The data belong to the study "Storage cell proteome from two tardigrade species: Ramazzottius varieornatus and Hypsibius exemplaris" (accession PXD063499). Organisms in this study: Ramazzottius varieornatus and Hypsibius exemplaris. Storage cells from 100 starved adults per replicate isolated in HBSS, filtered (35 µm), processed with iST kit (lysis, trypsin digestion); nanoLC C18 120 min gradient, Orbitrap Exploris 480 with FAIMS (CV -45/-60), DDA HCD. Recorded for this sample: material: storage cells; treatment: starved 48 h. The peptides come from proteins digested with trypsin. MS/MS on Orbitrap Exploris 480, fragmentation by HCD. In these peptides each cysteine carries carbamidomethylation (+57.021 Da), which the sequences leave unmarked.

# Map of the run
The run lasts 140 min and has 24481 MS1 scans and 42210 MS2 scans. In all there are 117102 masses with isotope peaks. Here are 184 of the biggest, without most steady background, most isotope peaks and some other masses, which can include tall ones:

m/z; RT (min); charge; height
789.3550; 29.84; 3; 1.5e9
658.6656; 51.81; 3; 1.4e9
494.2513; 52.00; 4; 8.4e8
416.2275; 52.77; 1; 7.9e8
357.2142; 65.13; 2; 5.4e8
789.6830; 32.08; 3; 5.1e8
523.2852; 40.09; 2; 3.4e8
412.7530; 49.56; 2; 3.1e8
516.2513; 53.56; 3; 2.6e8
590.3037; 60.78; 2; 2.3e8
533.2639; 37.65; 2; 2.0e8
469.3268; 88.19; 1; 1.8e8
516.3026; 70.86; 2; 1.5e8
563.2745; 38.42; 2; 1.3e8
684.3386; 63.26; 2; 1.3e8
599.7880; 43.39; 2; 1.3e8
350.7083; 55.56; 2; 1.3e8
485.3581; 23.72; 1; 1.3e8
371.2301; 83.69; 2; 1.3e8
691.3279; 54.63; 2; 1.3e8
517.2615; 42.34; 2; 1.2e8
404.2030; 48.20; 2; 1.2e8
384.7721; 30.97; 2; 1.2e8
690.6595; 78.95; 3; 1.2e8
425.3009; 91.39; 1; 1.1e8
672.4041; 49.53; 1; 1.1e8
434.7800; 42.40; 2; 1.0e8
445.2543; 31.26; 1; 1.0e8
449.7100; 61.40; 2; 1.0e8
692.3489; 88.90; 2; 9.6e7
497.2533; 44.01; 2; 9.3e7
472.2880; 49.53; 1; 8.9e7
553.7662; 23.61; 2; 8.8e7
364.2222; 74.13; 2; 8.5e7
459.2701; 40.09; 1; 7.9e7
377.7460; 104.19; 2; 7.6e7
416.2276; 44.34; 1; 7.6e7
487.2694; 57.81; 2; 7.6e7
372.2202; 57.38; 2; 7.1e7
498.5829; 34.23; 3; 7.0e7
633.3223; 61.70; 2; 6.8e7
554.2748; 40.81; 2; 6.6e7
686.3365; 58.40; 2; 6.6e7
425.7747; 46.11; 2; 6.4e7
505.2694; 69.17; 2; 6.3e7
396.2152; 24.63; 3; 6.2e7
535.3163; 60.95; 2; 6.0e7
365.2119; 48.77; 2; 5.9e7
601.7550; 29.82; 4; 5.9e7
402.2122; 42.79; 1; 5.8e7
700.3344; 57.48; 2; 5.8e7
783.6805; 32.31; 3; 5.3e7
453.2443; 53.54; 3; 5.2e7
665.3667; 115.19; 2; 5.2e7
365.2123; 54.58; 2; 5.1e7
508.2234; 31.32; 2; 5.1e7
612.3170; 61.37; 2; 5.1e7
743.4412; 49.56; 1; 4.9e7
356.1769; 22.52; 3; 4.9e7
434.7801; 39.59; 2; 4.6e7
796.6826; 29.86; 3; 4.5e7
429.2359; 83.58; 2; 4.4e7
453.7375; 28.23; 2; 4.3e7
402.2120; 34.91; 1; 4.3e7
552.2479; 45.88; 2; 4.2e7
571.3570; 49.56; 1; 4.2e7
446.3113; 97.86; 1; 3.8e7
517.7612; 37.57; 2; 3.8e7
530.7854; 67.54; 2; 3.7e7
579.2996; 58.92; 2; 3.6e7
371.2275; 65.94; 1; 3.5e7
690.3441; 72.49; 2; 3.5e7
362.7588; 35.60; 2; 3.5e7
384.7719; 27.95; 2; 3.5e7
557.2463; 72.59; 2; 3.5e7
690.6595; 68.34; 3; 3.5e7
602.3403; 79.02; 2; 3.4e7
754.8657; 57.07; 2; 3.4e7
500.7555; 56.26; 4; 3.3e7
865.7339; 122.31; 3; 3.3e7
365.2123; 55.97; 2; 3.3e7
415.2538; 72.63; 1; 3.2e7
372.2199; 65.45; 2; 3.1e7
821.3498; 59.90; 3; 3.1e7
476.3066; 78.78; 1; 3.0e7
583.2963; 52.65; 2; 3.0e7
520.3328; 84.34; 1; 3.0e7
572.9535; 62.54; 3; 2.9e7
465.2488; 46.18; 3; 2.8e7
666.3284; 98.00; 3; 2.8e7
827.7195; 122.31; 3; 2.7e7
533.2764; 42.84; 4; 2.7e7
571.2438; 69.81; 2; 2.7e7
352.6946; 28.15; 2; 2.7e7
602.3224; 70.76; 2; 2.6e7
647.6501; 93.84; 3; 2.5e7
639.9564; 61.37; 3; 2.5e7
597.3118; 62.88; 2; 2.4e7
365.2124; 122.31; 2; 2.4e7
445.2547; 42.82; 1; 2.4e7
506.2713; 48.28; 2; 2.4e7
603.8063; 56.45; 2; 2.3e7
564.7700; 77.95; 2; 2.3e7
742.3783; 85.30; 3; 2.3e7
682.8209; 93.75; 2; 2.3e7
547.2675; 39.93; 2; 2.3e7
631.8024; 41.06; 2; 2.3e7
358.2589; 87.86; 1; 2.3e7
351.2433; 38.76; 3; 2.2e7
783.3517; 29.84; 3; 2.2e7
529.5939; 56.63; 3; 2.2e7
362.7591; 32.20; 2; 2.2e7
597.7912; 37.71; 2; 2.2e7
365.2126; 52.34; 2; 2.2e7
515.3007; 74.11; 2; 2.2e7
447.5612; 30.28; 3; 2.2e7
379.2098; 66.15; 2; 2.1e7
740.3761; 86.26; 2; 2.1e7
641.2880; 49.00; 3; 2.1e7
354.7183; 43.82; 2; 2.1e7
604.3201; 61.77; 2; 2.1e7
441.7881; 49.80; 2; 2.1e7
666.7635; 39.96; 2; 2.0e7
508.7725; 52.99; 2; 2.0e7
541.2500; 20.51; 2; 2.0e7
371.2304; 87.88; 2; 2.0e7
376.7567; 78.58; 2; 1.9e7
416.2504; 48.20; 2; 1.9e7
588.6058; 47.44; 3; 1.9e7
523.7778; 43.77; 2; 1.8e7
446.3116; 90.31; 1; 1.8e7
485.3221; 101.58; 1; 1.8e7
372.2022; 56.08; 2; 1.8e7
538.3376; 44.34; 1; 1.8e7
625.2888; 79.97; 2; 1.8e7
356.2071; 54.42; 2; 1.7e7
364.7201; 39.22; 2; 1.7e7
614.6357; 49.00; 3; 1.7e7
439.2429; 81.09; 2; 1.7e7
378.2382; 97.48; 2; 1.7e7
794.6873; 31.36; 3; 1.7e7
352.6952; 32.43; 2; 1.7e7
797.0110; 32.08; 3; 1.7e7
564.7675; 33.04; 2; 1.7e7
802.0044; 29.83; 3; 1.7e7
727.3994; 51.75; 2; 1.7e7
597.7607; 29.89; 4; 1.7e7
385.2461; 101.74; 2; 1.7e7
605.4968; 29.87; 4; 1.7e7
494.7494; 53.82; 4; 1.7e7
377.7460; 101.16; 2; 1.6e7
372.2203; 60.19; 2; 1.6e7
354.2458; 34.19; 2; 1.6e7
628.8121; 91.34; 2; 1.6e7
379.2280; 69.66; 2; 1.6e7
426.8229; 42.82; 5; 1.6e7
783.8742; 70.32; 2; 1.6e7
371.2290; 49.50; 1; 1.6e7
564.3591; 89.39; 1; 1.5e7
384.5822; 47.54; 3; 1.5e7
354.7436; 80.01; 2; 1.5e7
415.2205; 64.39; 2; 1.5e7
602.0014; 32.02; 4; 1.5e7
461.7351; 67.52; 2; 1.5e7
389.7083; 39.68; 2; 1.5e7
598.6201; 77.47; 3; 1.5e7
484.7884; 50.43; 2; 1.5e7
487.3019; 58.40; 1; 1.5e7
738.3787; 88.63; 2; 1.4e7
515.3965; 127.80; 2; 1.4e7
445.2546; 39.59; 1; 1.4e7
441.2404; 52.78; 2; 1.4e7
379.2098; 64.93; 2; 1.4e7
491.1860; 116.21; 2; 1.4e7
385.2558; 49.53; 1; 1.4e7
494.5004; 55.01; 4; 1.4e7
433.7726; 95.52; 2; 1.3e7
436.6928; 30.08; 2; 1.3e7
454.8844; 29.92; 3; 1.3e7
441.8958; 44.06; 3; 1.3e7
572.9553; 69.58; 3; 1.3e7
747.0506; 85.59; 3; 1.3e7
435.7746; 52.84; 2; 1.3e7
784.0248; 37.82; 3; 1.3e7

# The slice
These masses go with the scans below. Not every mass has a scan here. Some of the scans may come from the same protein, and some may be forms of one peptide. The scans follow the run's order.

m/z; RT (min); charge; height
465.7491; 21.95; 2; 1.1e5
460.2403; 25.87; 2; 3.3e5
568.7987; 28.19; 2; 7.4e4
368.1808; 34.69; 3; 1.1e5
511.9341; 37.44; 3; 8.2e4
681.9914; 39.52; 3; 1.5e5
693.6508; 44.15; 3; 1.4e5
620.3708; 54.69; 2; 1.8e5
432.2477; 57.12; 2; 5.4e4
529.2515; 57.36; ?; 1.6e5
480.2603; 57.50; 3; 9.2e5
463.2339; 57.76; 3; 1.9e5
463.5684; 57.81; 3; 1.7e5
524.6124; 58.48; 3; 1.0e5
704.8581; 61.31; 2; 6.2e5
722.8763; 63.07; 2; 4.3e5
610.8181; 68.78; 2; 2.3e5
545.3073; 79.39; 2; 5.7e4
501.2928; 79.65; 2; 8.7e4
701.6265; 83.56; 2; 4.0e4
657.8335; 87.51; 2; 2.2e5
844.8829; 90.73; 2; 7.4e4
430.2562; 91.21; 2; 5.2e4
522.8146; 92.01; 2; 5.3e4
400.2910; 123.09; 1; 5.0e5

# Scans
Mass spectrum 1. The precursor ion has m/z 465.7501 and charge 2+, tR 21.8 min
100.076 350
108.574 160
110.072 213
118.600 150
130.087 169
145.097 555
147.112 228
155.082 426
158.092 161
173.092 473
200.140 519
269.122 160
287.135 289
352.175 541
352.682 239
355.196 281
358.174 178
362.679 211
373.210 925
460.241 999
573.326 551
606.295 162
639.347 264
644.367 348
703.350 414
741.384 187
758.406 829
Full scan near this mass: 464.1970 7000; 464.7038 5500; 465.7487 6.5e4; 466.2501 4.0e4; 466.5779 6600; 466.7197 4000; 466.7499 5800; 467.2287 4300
Rank 1: ATNAISPEK (very strong)
Peak annotations:
100.076 350 unassigned
108.574 160 unassigned
110.072 213 unassigned
118.600 150 unassigned
130.087 169 y1-NH3+
145.097 555 a2+
147.112 228 y1+
155.082 426 b2-H2O+
158.092 161 unassigned
173.092 473 b2+
200.140 519 unassigned
269.122 160 b3-H2O+
287.135 289 b3+
352.175 541 unassigned
352.682 239 unassigned
355.196 281 y3-H2O+
358.174 178 b4+
362.679 211 unassigned
373.210 925 y3+
460.241 999 y4+
573.326 551 y5+
606.295 162 unassigned
639.347 264 unassigned
644.367 348 y6+
703.350 414 unassigned
741.384 187 y7-NH3+
758.406 829 y7+

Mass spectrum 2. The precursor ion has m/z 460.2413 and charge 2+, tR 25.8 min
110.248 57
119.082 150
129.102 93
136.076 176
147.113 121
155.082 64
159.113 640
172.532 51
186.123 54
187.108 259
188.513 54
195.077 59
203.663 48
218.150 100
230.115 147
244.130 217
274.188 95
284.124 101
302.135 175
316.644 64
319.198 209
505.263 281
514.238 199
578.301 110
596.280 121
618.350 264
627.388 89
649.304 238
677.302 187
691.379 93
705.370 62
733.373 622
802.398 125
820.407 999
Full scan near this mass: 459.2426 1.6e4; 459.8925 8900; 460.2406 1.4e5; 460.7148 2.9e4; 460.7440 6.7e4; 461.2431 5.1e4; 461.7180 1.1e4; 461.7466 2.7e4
Rank 1: VSDLGETAK (very strong)
Peak annotations:
110.248 57 unassigned
119.082 150 unassigned
129.102 93 y1-H2O+
136.076 176 unassigned
147.113 121 y1+
155.082 64 unassigned
159.113 640 a2+
172.532 51 unassigned
186.123 54 unassigned
187.108 259 b2+
188.513 54 unassigned
195.077 59 unassigned
203.663 48 unassigned
218.150 100 y2+
230.115 147 unassigned
244.130 217 y5-H2O++
274.188 95 unassigned
284.124 101 b3-H2O+
302.135 175 b3+
316.644 64 unassigned
319.198 209 y3+
505.263 281 y5+
514.238 199 unassigned
578.301 110 unassigned
596.280 121 unassigned
618.350 264 y6+
627.388 89 unassigned
649.304 238 unassigned
677.302 187 unassigned
691.379 93 unassigned
705.370 62 unassigned
733.373 622 y7+
802.398 125 y8-H2O+
820.407 999 y8+

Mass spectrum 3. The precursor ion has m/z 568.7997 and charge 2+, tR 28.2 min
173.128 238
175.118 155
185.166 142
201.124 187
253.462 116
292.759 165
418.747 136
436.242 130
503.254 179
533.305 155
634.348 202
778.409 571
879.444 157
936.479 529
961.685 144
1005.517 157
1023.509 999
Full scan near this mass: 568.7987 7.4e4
Rank 1: LSGTGSTGSTIR (moderate); or ISGTGSTGSTIR (very weak)
The sequence fits with Ile and with Leu.
Peak annotations, assuming the first:
173.128 238 a2+
175.118 155 y1+
185.166 142 unassigned
201.124 187 b2+
253.462 116 unassigned
292.759 165 unassigned
418.747 136 unassigned
436.242 130 unassigned
503.254 179 b6+
533.305 155 y5+
634.348 202 y6+
778.409 571 y8+
879.444 157 y9+
936.479 529 y10+
961.685 144 unassigned
1005.517 157 unassigned
1023.509 999 y11+

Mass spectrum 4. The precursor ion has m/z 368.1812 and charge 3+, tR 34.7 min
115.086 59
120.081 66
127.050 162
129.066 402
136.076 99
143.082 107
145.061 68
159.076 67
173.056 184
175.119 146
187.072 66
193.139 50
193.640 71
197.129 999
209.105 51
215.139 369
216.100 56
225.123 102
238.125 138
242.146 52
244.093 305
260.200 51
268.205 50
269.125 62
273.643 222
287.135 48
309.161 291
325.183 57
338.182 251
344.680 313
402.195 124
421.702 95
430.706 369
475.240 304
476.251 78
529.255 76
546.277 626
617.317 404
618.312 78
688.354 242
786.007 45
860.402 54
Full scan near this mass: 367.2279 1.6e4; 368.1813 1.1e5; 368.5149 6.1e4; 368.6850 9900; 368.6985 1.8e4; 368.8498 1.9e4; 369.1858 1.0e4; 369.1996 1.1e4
Rank 1: EIGDAAAHYR (very strong)
Peak annotations:
115.086 59 internal AA-CO
120.081 66 unassigned
127.050 162 unassigned
129.066 402 unassigned
136.076 99 imm Y
143.082 107 internal AA
145.061 68 internal GD-CO
159.076 67 internal DA-CO
173.056 184 internal GD
175.119 146 y1+
187.072 66 internal DA
193.139 50 unassigned
193.640 71 unassigned
197.129 999 unassigned
209.105 51 internal AH
215.139 369 a2+
216.100 56 unassigned
225.123 102 b2-H2O+
238.125 138 y3++
242.146 52 unassigned
244.093 305 internal GDA
260.200 51 unassigned
268.205 50 unassigned
269.125 62 unassigned
273.643 222 y4++
287.135 48 unassigned
309.161 291 y5++
325.183 57 unassigned
338.182 251 y2+
344.680 313 y6++
402.195 124 y7++
421.702 95 y8-H2O++
430.706 369 y8++
475.240 304 y3+
476.251 78 unassigned
529.255 76 y4-NH3+
546.277 626 y4+
617.317 404 y5+
618.312 78 unassigned
688.354 242 y6+
786.007 45 unassigned
860.402 54 y8+

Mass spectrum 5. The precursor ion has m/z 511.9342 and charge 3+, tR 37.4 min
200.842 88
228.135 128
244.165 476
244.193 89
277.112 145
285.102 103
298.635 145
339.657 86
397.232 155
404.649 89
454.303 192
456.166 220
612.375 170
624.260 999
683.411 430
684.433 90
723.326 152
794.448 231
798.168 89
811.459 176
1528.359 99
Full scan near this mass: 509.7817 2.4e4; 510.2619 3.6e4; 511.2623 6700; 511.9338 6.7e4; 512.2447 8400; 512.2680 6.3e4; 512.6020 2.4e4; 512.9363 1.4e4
Rank 1: M(ox)HGGGPAVQAGTPLPK (very strong)
Peak annotations:
200.842 88 unassigned
228.135 128 internal VQ
244.165 476 y2+
244.193 89 unassigned
277.112 145 b6++
285.102 103 b2+
298.635 145 unassigned
339.657 86 unassigned
397.232 155 y8-H2O++
404.649 89 unassigned
454.303 192 y4+
456.166 220 b5+
612.375 170 y6+
624.260 999 b7+
683.411 430 y7+
684.433 90 unassigned
723.326 152 b8+
794.448 231 y8-NH3+
798.168 89 unassigned
811.459 176 y8+
1528.359 99 unassigned

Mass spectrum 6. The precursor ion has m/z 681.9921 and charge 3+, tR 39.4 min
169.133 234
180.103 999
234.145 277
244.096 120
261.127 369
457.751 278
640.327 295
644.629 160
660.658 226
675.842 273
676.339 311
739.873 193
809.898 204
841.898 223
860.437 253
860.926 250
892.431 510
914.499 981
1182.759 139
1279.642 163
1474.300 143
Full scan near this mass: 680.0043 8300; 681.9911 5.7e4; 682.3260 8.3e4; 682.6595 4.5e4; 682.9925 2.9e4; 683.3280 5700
Rank 1: LM(ox)TGM(ox)QAGGGGHPGAVDQLSK (strong)
Peak annotations:
169.133 234 unassigned
180.103 999 unassigned
234.145 277 y2+
244.096 120 internal DQ
261.127 369 b2+
457.751 278 y9++
640.327 295 y14++
644.629 160 unassigned
660.658 226 precursor-CH4SO+++
675.842 273 y15++
676.339 311 y15++ 13C
739.873 193 y16++
809.898 204 y18-CH4SO++
841.898 223 y18++
860.437 253 unassigned
860.926 250 unassigned
892.431 510 y19++
914.499 981 y9+
1182.759 139 unassigned
1279.642 163 y14+
1474.300 143 unassigned

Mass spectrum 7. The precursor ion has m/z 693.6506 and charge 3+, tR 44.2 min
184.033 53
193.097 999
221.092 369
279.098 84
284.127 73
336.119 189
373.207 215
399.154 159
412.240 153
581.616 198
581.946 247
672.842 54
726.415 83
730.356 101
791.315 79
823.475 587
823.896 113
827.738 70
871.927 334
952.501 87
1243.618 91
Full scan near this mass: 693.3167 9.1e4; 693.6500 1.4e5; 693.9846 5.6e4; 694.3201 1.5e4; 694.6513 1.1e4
Rank 1: GYDPGEDTYQEPPKQPEK picked at isotope +1 (very strong)
Peak annotations:
184.033 53 unassigned
193.097 999 a2+
221.092 369 b2+
279.098 84 internal YD
284.127 73 unassigned
336.119 189 b3+
373.207 215 y3+
399.154 159 internal DPGE
412.240 153 y7++
581.616 198 y15+++
581.946 247 y15+++ 13C
672.842 54 y11++
726.415 83 y6+
730.356 101 y12++
791.315 79 unassigned
823.475 587 y7+
823.896 113 unassigned
827.738 70 unassigned
871.927 334 y15++
952.501 87 y8+
1243.618 91 y10+

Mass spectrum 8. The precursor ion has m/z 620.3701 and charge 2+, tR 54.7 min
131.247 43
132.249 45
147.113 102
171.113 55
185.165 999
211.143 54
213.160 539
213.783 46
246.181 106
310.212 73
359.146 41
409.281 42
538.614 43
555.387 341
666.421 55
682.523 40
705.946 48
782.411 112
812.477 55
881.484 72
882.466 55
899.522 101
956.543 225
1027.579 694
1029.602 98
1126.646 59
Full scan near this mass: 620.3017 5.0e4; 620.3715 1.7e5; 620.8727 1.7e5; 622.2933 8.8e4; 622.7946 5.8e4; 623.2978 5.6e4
Rank 1: IVAGSQEPLVVK (very strong)
Peak annotations:
131.247 43 unassigned
132.249 45 unassigned
147.113 102 y1+
171.113 55 internal VA
185.165 999 a2+
211.143 54 internal PL
213.160 539 b2+
213.783 46 unassigned
246.181 106 y2+
310.212 73 internal PLV
359.146 41 unassigned
409.281 42 internal PLVV
538.614 43 unassigned
555.387 341 y5+
666.421 55 y6-H2O+
682.523 40 unassigned
705.946 48 unassigned
782.411 112 b8+
812.477 55 unassigned
881.484 72 unassigned
882.466 55 unassigned
899.522 101 y8+
956.543 225 y9+
1027.579 694 y10+
1029.602 98 unassigned
1126.646 59 y11+

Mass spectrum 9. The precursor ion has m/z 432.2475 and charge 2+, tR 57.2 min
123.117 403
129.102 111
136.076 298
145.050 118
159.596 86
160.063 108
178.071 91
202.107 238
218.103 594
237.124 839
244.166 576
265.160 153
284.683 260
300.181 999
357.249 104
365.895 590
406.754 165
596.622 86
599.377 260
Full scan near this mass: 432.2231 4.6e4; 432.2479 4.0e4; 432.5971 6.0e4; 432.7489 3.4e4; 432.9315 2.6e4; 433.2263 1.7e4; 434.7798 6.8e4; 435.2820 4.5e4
Rank 1: TYEILPK (moderate)
Peak annotations:
123.117 403 unassigned
129.102 111 y1-H2O+
136.076 298 imm Y
145.050 118 unassigned
159.596 86 unassigned
160.063 108 unassigned
178.071 91 unassigned
202.107 238 unassigned
218.103 594 unassigned
237.124 839 a2+
244.166 576 y2+
265.160 153 unassigned
284.683 260 unassigned
300.181 999 unassigned
357.249 104 y3+
365.895 590 unassigned
406.754 165 unassigned
596.622 86 unassigned
599.377 260 y5+

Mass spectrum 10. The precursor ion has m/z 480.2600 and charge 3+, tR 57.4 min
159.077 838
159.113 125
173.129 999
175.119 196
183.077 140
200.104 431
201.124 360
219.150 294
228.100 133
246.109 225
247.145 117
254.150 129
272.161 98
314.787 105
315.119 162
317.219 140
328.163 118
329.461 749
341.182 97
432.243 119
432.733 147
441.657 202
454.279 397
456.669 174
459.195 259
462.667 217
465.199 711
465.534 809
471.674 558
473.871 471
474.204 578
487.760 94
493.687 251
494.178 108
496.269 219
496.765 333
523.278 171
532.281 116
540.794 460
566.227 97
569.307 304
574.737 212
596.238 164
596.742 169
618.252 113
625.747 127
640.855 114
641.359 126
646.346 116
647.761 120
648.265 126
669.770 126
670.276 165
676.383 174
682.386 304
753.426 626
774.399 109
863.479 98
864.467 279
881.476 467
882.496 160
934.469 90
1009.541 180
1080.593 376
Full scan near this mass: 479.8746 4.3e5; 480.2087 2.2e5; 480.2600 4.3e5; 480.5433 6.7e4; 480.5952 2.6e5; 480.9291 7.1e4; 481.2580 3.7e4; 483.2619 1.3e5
Rank 1: SASIAQQALDHGIK (very strong)
Peak annotations:
159.077 838 b2+
159.113 125 y3++
173.129 999 unassigned
175.119 196 unassigned
183.077 140 unassigned
200.104 431 unassigned
201.124 360 unassigned
219.150 294 unassigned
228.100 133 b3-H2O+
246.109 225 b3+
247.145 117 unassigned
254.150 129 internal ASI-H2O
272.161 98 internal ASI
314.787 105 unassigned
315.119 162 unassigned
317.219 140 y3+
328.163 118 internal AQQ
329.461 749 unassigned
341.182 97 b4-H2O+
432.243 119 y8-H2O++
432.733 147 y8-NH3++
441.657 202 unassigned
454.279 397 y4+
456.669 174 unassigned
459.195 259 unassigned
462.667 217 unassigned
465.199 711 unassigned
465.534 809 unassigned
471.674 558 unassigned
473.871 471 unassigned
474.204 578 unassigned
487.760 94 unassigned
493.687 251 unassigned
494.178 108 unassigned
496.269 219 y9-H2O++
496.765 333 y9-NH3++
523.278 171 unassigned
532.281 116 y10-NH3++
540.794 460 y10++
566.227 97 unassigned
569.307 304 y5+
574.737 212 unassigned
596.238 164 unassigned
596.742 169 unassigned
618.252 113 unassigned
625.747 127 unassigned
640.855 114 y12++
641.359 126 y12++ 13C
646.346 116 unassigned
647.761 120 unassigned
648.265 126 unassigned
669.770 126 unassigned
670.276 165 unassigned
676.383 174 unassigned
682.386 304 y6+
753.426 626 y7+
774.399 109 unassigned
863.479 98 y8-H2O+
864.467 279 y8-NH3+
881.476 467 y8+
882.496 160 unassigned
934.469 90 unassigned
1009.541 180 y9+
1080.593 376 y10+

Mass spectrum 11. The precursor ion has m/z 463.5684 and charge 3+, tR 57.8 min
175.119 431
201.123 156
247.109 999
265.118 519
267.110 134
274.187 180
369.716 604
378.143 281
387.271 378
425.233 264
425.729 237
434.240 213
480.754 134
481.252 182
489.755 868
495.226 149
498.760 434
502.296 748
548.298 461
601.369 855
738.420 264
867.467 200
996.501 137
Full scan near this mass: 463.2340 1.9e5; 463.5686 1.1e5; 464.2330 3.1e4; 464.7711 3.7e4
Rank 1: EYVEEHVDLVR picked at isotope +1 (very strong)
Peak annotations:
175.119 431 y1+
201.123 156 unassigned
247.109 999 unassigned
265.118 519 a2+
267.110 134 internal EH
274.187 180 y2+
369.716 604 y6++
378.143 281 unassigned
387.271 378 y3+
425.233 264 y7-H2O++
425.729 237 y7-NH3++
434.240 213 y7++
480.754 134 unassigned
481.252 182 unassigned
489.755 868 y8-H2O++
495.226 149 unassigned
498.760 434 y8++
502.296 748 y4+
548.298 461 y9++
601.369 855 y5+
738.420 264 y6+
867.467 200 y7+
996.501 137 y8+

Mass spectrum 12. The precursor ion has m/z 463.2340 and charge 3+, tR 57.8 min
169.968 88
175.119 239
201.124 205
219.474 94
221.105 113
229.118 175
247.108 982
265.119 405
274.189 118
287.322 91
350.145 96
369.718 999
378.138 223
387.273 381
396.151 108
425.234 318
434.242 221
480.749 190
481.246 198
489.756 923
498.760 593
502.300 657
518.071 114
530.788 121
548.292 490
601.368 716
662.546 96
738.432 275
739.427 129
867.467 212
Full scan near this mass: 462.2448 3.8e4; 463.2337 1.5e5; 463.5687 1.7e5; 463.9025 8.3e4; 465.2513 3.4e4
Rank 1: EYVEEHVDLVR (very strong)
Peak annotations:
169.968 88 unassigned
175.119 239 y1+
201.124 205 internal VE-CO
219.474 94 unassigned
221.105 113 unassigned
229.118 175 internal VE
247.108 982 unassigned
265.119 405 a2+
274.189 118 y2+
287.322 91 unassigned
350.145 96 unassigned
369.718 999 y6++
378.138 223 unassigned
387.273 381 y3+
396.151 108 internal EEH
425.234 318 y7-H2O++
434.242 221 y7++
480.749 190 unassigned
481.246 198 unassigned
489.756 923 y8-H2O++
498.760 593 y8++
502.300 657 y4+
518.071 114 unassigned
530.788 121 unassigned
548.292 490 y9++
601.368 716 y5+
662.546 96 unassigned
738.432 275 y6+
739.427 129 unassigned
867.467 212 y7+

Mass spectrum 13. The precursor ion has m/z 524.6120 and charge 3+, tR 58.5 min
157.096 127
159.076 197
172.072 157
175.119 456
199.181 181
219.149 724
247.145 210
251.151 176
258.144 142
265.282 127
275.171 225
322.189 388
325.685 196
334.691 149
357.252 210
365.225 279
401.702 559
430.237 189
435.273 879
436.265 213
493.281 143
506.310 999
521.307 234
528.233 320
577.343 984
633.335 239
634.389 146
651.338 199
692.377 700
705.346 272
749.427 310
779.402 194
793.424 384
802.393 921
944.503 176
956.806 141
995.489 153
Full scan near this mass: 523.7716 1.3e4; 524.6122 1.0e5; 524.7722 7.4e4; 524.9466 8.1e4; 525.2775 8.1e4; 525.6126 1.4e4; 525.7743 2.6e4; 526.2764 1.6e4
Rank 1: ILHEGTQTDAALFR (very strong)
Peak annotations:
157.096 127 unassigned
159.076 197 internal GT
172.072 157 unassigned
175.119 456 y1+
199.181 181 a2+
219.149 724 unassigned
247.145 210 b4++
251.151 176 internal LH
258.144 142 unassigned
265.282 127 unassigned
275.171 225 unassigned
322.189 388 y2+
325.685 196 unassigned
334.691 149 unassigned
357.252 210 unassigned
365.225 279 unassigned
401.702 559 unassigned
430.237 189 unassigned
435.273 879 y3+
436.265 213 unassigned
493.281 143 b4+
506.310 999 y4+
521.307 234 unassigned
528.233 320 unassigned
577.343 984 y5+
633.335 239 b6-H2O+
634.389 146 unassigned
651.338 199 b6+
692.377 700 y6+
705.346 272 unassigned
749.427 310 unassigned
779.402 194 b7+
793.424 384 y7+
802.393 921 unassigned
944.503 176 unassigned
956.806 141 unassigned
995.489 153 b9+

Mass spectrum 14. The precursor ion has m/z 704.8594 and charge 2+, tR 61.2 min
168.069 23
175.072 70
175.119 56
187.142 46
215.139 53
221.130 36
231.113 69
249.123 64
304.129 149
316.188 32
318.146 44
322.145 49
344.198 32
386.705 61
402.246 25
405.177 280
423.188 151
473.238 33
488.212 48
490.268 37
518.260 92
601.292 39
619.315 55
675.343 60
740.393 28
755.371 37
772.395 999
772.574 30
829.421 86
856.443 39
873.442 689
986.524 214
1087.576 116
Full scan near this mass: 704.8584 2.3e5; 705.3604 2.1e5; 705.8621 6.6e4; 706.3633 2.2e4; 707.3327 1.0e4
Rank 1: SSFTITPGSEQVR (very strong)
Peak annotations:
168.069 23 unassigned
175.072 70 b2+
175.119 56 y1+
187.142 46 internal TI-CO
215.139 53 internal TI
221.130 36 internal FT-CO
231.113 69 internal FT-H2O
249.123 64 internal FT
304.129 149 b3-H2O+
316.188 32 internal TIT
318.146 44 unassigned
322.145 49 unassigned
344.198 32 unassigned
386.705 61 y7++
402.246 25 y3+
405.177 280 b4-H2O+
423.188 151 b4+
473.238 33 unassigned
488.212 48 unassigned
490.268 37 unassigned
518.260 92 b5-H2O+
601.292 39 y5-NH3+
619.315 55 b6-H2O+
675.343 60 y6+
740.393 28 unassigned
755.371 37 y7-NH3+
772.395 999 y7+
772.574 30 unassigned
829.421 86 unassigned
856.443 39 unassigned
873.442 689 y8+
986.524 214 y9+
1087.576 116 y10+

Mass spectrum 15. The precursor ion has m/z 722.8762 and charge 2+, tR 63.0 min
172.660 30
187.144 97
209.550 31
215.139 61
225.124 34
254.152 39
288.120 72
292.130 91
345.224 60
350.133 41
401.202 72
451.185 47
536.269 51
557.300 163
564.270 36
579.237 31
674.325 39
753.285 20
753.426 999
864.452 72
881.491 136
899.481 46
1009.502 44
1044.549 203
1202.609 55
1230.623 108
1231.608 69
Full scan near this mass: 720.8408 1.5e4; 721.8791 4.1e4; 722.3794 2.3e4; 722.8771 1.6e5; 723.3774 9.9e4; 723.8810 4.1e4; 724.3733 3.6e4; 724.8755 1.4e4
Rank 1: LTGEYQPVPDVAR (very strong)
Peak annotations:
172.660 30 unassigned
187.144 97 a2+
209.550 31 unassigned
215.139 61 b2+
225.124 34 unassigned
254.152 39 b3-H2O+
288.120 72 internal TGE
292.130 91 internal YQ
345.224 60 y3+
350.133 41 internal GEY
401.202 72 b4+
451.185 47 internal TGEY
536.269 51 a5+
557.300 163 y5+
564.270 36 b5+
579.237 31 unassigned
674.325 39 b6-H2O+
753.285 20 unassigned
753.426 999 y7+
864.452 72 y8-NH3+
881.491 136 y8+
899.481 46 unassigned
1009.502 44 unassigned
1044.549 203 y9+
1202.609 55 unassigned
1230.623 108 y11+
1231.608 69 unassigned

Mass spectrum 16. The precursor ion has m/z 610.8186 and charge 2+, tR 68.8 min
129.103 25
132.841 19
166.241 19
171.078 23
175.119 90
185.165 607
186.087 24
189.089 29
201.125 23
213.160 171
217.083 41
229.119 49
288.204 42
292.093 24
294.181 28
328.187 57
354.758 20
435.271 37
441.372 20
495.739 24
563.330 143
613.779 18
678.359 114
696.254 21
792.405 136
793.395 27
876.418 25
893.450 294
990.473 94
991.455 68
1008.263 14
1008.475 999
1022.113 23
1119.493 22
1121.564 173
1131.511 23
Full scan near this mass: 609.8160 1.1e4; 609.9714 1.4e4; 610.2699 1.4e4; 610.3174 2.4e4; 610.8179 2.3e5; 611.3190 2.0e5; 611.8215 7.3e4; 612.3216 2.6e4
Rank 1: VLDTNDQFLR (very strong)
Peak annotations:
129.103 25 unassigned
132.841 19 unassigned
166.241 19 unassigned
171.078 23 unassigned
175.119 90 y1+
185.165 607 a2+
186.087 24 unassigned
189.089 29 internal DT-CO
201.125 23 internal LD-CO
213.160 171 b2+
217.083 41 internal DT
229.119 49 internal LD
288.204 42 y2+
292.093 24 unassigned
294.181 28 unassigned
328.187 57 b3+
354.758 20 unassigned
435.271 37 y3+
441.372 20 unassigned
495.739 24 y8-H2O++
563.330 143 y4+
613.779 18 unassigned
678.359 114 y5+
696.254 21 unassigned
792.405 136 y6+
793.395 27 unassigned
876.418 25 y7-NH3+
893.450 294 y7+
990.473 94 y8-H2O+
991.455 68 y8-NH3+
1008.263 14 unassigned
1008.475 999 y8+
1022.113 23 unassigned
1119.493 22 unassigned
1121.564 173 y9+
1131.511 23 unassigned

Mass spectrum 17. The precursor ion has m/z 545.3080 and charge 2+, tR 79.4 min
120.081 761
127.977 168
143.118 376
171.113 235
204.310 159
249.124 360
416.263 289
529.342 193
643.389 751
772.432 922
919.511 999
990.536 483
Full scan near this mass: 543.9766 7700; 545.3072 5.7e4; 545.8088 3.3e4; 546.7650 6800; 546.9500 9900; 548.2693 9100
Rank 1: VAFENLIQR (very strong)
Peak annotations:
120.081 761 imm F
127.977 168 unassigned
143.118 376 a2+
171.113 235 b2+
204.310 159 unassigned
249.124 360 unassigned
416.263 289 y3+
529.342 193 y4+
643.389 751 y5+
772.432 922 y6+
919.511 999 y7+
990.536 483 y8+

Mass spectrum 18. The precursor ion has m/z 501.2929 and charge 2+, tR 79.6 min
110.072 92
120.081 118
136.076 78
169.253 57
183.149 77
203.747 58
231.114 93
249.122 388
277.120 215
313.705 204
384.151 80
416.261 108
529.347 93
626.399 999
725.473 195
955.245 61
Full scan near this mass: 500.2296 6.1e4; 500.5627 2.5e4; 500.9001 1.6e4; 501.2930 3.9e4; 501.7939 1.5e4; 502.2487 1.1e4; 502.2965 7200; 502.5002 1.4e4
Rank 1: EFVPIQLR (very strong)
Peak annotations:
110.072 92 unassigned
120.081 118 imm F
136.076 78 unassigned
169.253 57 unassigned
183.149 77 unassigned
203.747 58 unassigned
231.114 93 unassigned
249.122 388 a2+
277.120 215 b2+
313.705 204 y5++
384.151 80 unassigned
416.261 108 y3+
529.347 93 y4+
626.399 999 y5+
725.473 195 y6+
955.245 61 unassigned

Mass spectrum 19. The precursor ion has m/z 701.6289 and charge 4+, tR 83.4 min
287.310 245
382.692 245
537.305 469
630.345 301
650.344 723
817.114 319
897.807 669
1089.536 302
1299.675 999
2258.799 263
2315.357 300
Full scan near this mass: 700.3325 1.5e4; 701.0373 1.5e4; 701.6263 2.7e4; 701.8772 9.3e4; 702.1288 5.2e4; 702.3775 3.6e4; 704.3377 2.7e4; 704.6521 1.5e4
Rank 1: LNQDSSVHGVILQLPLDSKEPIDSAK (weak)
Peak annotations:
287.310 245 unassigned
382.692 245 unassigned
537.305 469 unassigned
630.345 301 y6+
650.344 723 y12++
817.114 319 unassigned
897.807 669 unassigned
1089.536 302 y10+
1299.675 999 y12+
2258.799 263 unassigned
2315.357 300 unassigned

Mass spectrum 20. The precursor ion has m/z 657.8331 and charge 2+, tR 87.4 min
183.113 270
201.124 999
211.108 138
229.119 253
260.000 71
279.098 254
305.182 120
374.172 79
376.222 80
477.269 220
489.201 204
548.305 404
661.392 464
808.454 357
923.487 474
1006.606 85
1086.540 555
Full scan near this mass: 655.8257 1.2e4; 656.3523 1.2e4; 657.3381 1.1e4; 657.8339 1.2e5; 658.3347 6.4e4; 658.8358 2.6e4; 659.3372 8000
Rank 1: EVYDFLATASAK (very strong)
Peak annotations:
183.113 270 unassigned
201.124 999 a2+
211.108 138 b2-H2O+
229.119 253 b2+
260.000 71 unassigned
279.098 254 internal YD
305.182 120 y3+
374.172 79 b3-H2O+
376.222 80 y4+
477.269 220 y5+
489.201 204 b4-H2O+
548.305 404 y6+
661.392 464 y7+
808.454 357 y8+
923.487 474 y9+
1006.606 85 unassigned
1086.540 555 y10+

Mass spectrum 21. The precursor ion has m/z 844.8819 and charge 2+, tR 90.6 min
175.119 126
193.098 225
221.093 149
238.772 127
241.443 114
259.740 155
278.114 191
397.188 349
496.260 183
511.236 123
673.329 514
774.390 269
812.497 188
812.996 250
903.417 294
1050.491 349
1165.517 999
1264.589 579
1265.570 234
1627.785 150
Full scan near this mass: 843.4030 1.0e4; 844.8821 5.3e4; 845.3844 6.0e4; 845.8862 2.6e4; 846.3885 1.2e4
Rank 1: GYGFVDFETPQSADR (very strong)
Peak annotations:
175.119 126 y1+
193.098 225 a2+
221.093 149 b2+
238.772 127 unassigned
241.443 114 unassigned
259.740 155 unassigned
278.114 191 b3+
397.188 349 unassigned
496.260 183 unassigned
511.236 123 unassigned
673.329 514 y6+
774.390 269 unassigned
812.497 188 unassigned
812.996 250 unassigned
903.417 294 y8+
1050.491 349 y9+
1165.517 999 y10+
1264.589 579 y11+
1265.570 234 unassigned
1627.785 150 unassigned

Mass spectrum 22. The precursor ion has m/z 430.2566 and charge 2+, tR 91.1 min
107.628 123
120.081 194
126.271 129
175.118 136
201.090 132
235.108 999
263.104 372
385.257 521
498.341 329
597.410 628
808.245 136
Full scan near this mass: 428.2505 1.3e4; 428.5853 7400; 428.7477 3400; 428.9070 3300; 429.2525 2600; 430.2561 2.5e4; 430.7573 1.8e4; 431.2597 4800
Rank 1: DFVLPIR (very strong)
Peak annotations:
107.628 123 unassigned
120.081 194 imm F
126.271 129 unassigned
175.118 136 y1+
201.090 132 unassigned
235.108 999 a2+
263.104 372 b2+
385.257 521 y3+
498.341 329 y4+
597.410 628 y5+
808.245 136 unassigned

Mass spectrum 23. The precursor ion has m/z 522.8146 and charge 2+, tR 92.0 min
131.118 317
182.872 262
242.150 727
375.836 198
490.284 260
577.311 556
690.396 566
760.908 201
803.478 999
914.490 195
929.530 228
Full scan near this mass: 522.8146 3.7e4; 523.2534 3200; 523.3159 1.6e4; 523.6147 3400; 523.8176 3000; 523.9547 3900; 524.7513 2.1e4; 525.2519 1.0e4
Rank 1: LQLLSPFAR (strong)
Peak annotations:
131.118 317 unassigned
182.872 262 unassigned
242.150 727 b2+
375.836 198 unassigned
490.284 260 y4+
577.311 556 y5+
690.396 566 y6+
760.908 201 unassigned
803.478 999 y7+
914.490 195 unassigned
929.530 228 unassigned

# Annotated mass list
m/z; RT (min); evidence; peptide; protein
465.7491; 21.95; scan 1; ATNAISPEK; C-1-tetrahydrofolate synthase, cytoplasmic (A0A1W0WC16)
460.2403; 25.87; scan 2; VSDLGETAK; Aconitate hydratase, mitochondrial (A0A1W0WBG3)
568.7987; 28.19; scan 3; LSGTGSTGSTIR (I or L uncertain); phosphoglucomutase (alpha-D-glucose-1,6-bisphosphate-dependent) (A0A1D1W9X9)
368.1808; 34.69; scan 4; EIGDAAAHYR; Aconitate hydratase, mitochondrial (A0A1W0WBG3)
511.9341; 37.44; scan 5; M(ox)HGGGPAVQAGTPLPK; C-1-tetrahydrofolate synthase, cytoplasmic (A0A1W0WC16)
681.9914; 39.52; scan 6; LM(ox)TGM(ox)QAGGGGHPGAVDQLSK; Protein alan shepard (A0A1W0XEN5)
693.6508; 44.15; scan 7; GYDPGEDTYQEPPKQPEK picked at isotope +1; Aconitate hydratase, mitochondrial (A0A1W0WBG3)
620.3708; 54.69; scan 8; IVAGSQEPLVVK; Protein alan shepard (A0A1W0XEN5)
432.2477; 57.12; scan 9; TYEILPK (uncertain); Leukocyte elastase inhibitor (A0A1W0WXH4), if the peptide is right
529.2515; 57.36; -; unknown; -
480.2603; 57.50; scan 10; SASIAQQALDHGIK; Aconitate hydratase, mitochondrial (A0A1W0WBG3)
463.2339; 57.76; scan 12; EYVEEHVDLVR; C-1-tetrahydrofolate synthase, cytoplasmic (A0A1W0WC16)
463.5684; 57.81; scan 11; EYVEEHVDLVR picked at isotope +1; C-1-tetrahydrofolate synthase, cytoplasmic (A0A1W0WC16)
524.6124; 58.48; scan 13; ILHEGTQTDAALFR; C-1-tetrahydrofolate synthase, cytoplasmic (A0A1W0WC16)
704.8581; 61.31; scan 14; SSFTITPGSEQVR; Aconitate hydratase, mitochondrial (A0A1W0WBG3)
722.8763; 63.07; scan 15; LTGEYQPVPDVAR; Aconitate hydratase, mitochondrial (A0A1W0WBG3)
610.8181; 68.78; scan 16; VLDTNDQFLR; C-1-tetrahydrofolate synthase, cytoplasmic (A0A1W0WC16)
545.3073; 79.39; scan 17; VAFENLIQR; Methionine adenosyltransferase 2 subunit beta (A0A9X6NCT1)
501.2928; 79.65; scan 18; EFVPIQLR; C-1-tetrahydrofolate synthase, cytoplasmic (A0A1W0WC16)
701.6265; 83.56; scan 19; LNQDSSVHGVILQLPLDSKEPIDSAK (uncertain); C-1-tetrahydrofolate synthase, cytoplasmic (A0A1W0WC16), if the peptide is right
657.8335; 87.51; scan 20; EVYDFLATASAK; Aconitate hydratase, mitochondrial (A0A1W0WBG3)
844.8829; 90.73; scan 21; GYGFVDFETPQSADR; Protein alan shepard (A0A1W0XEN5)
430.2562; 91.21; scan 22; DFVLPIR; C-1-tetrahydrofolate synthase, cytoplasmic (A0A1W0WC16)
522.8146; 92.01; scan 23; LQLLSPFAR; Aconitate hydratase, mitochondrial (A0A1W0WBG3)
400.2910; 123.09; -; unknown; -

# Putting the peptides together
- Scans 1, 5, 11, 12, 13, 16, 18 and 22: 7 peptides of C-1-tetrahydrofolate synthase, cytoplasmic (BV898_13040, A0A1W0WC16). These scans cover residues 123-131, 473-486, 497-504, 542-551, 718-744 and 895-901 of its 918 residues. Scan 19 may belong here too.
- Scans 2, 4, 7, 10, 14, 15, 20 and 23: 8 peptides of Aconitate hydratase, mitochondrial (BV898_13233, A0A1W0WBG3). These scans cover residues 159-170, 321-330, 369-377, 404-417, 420-432, 544-561, 576-584 and 647-659 of its 796 residues.
- Scans 6, 8 and 21: 3 peptides of Protein alan shepard (BV898_00076, A0A1W0XEN5). These scans cover residues 186-206, 249-263 and 360-371 of its 552 residues.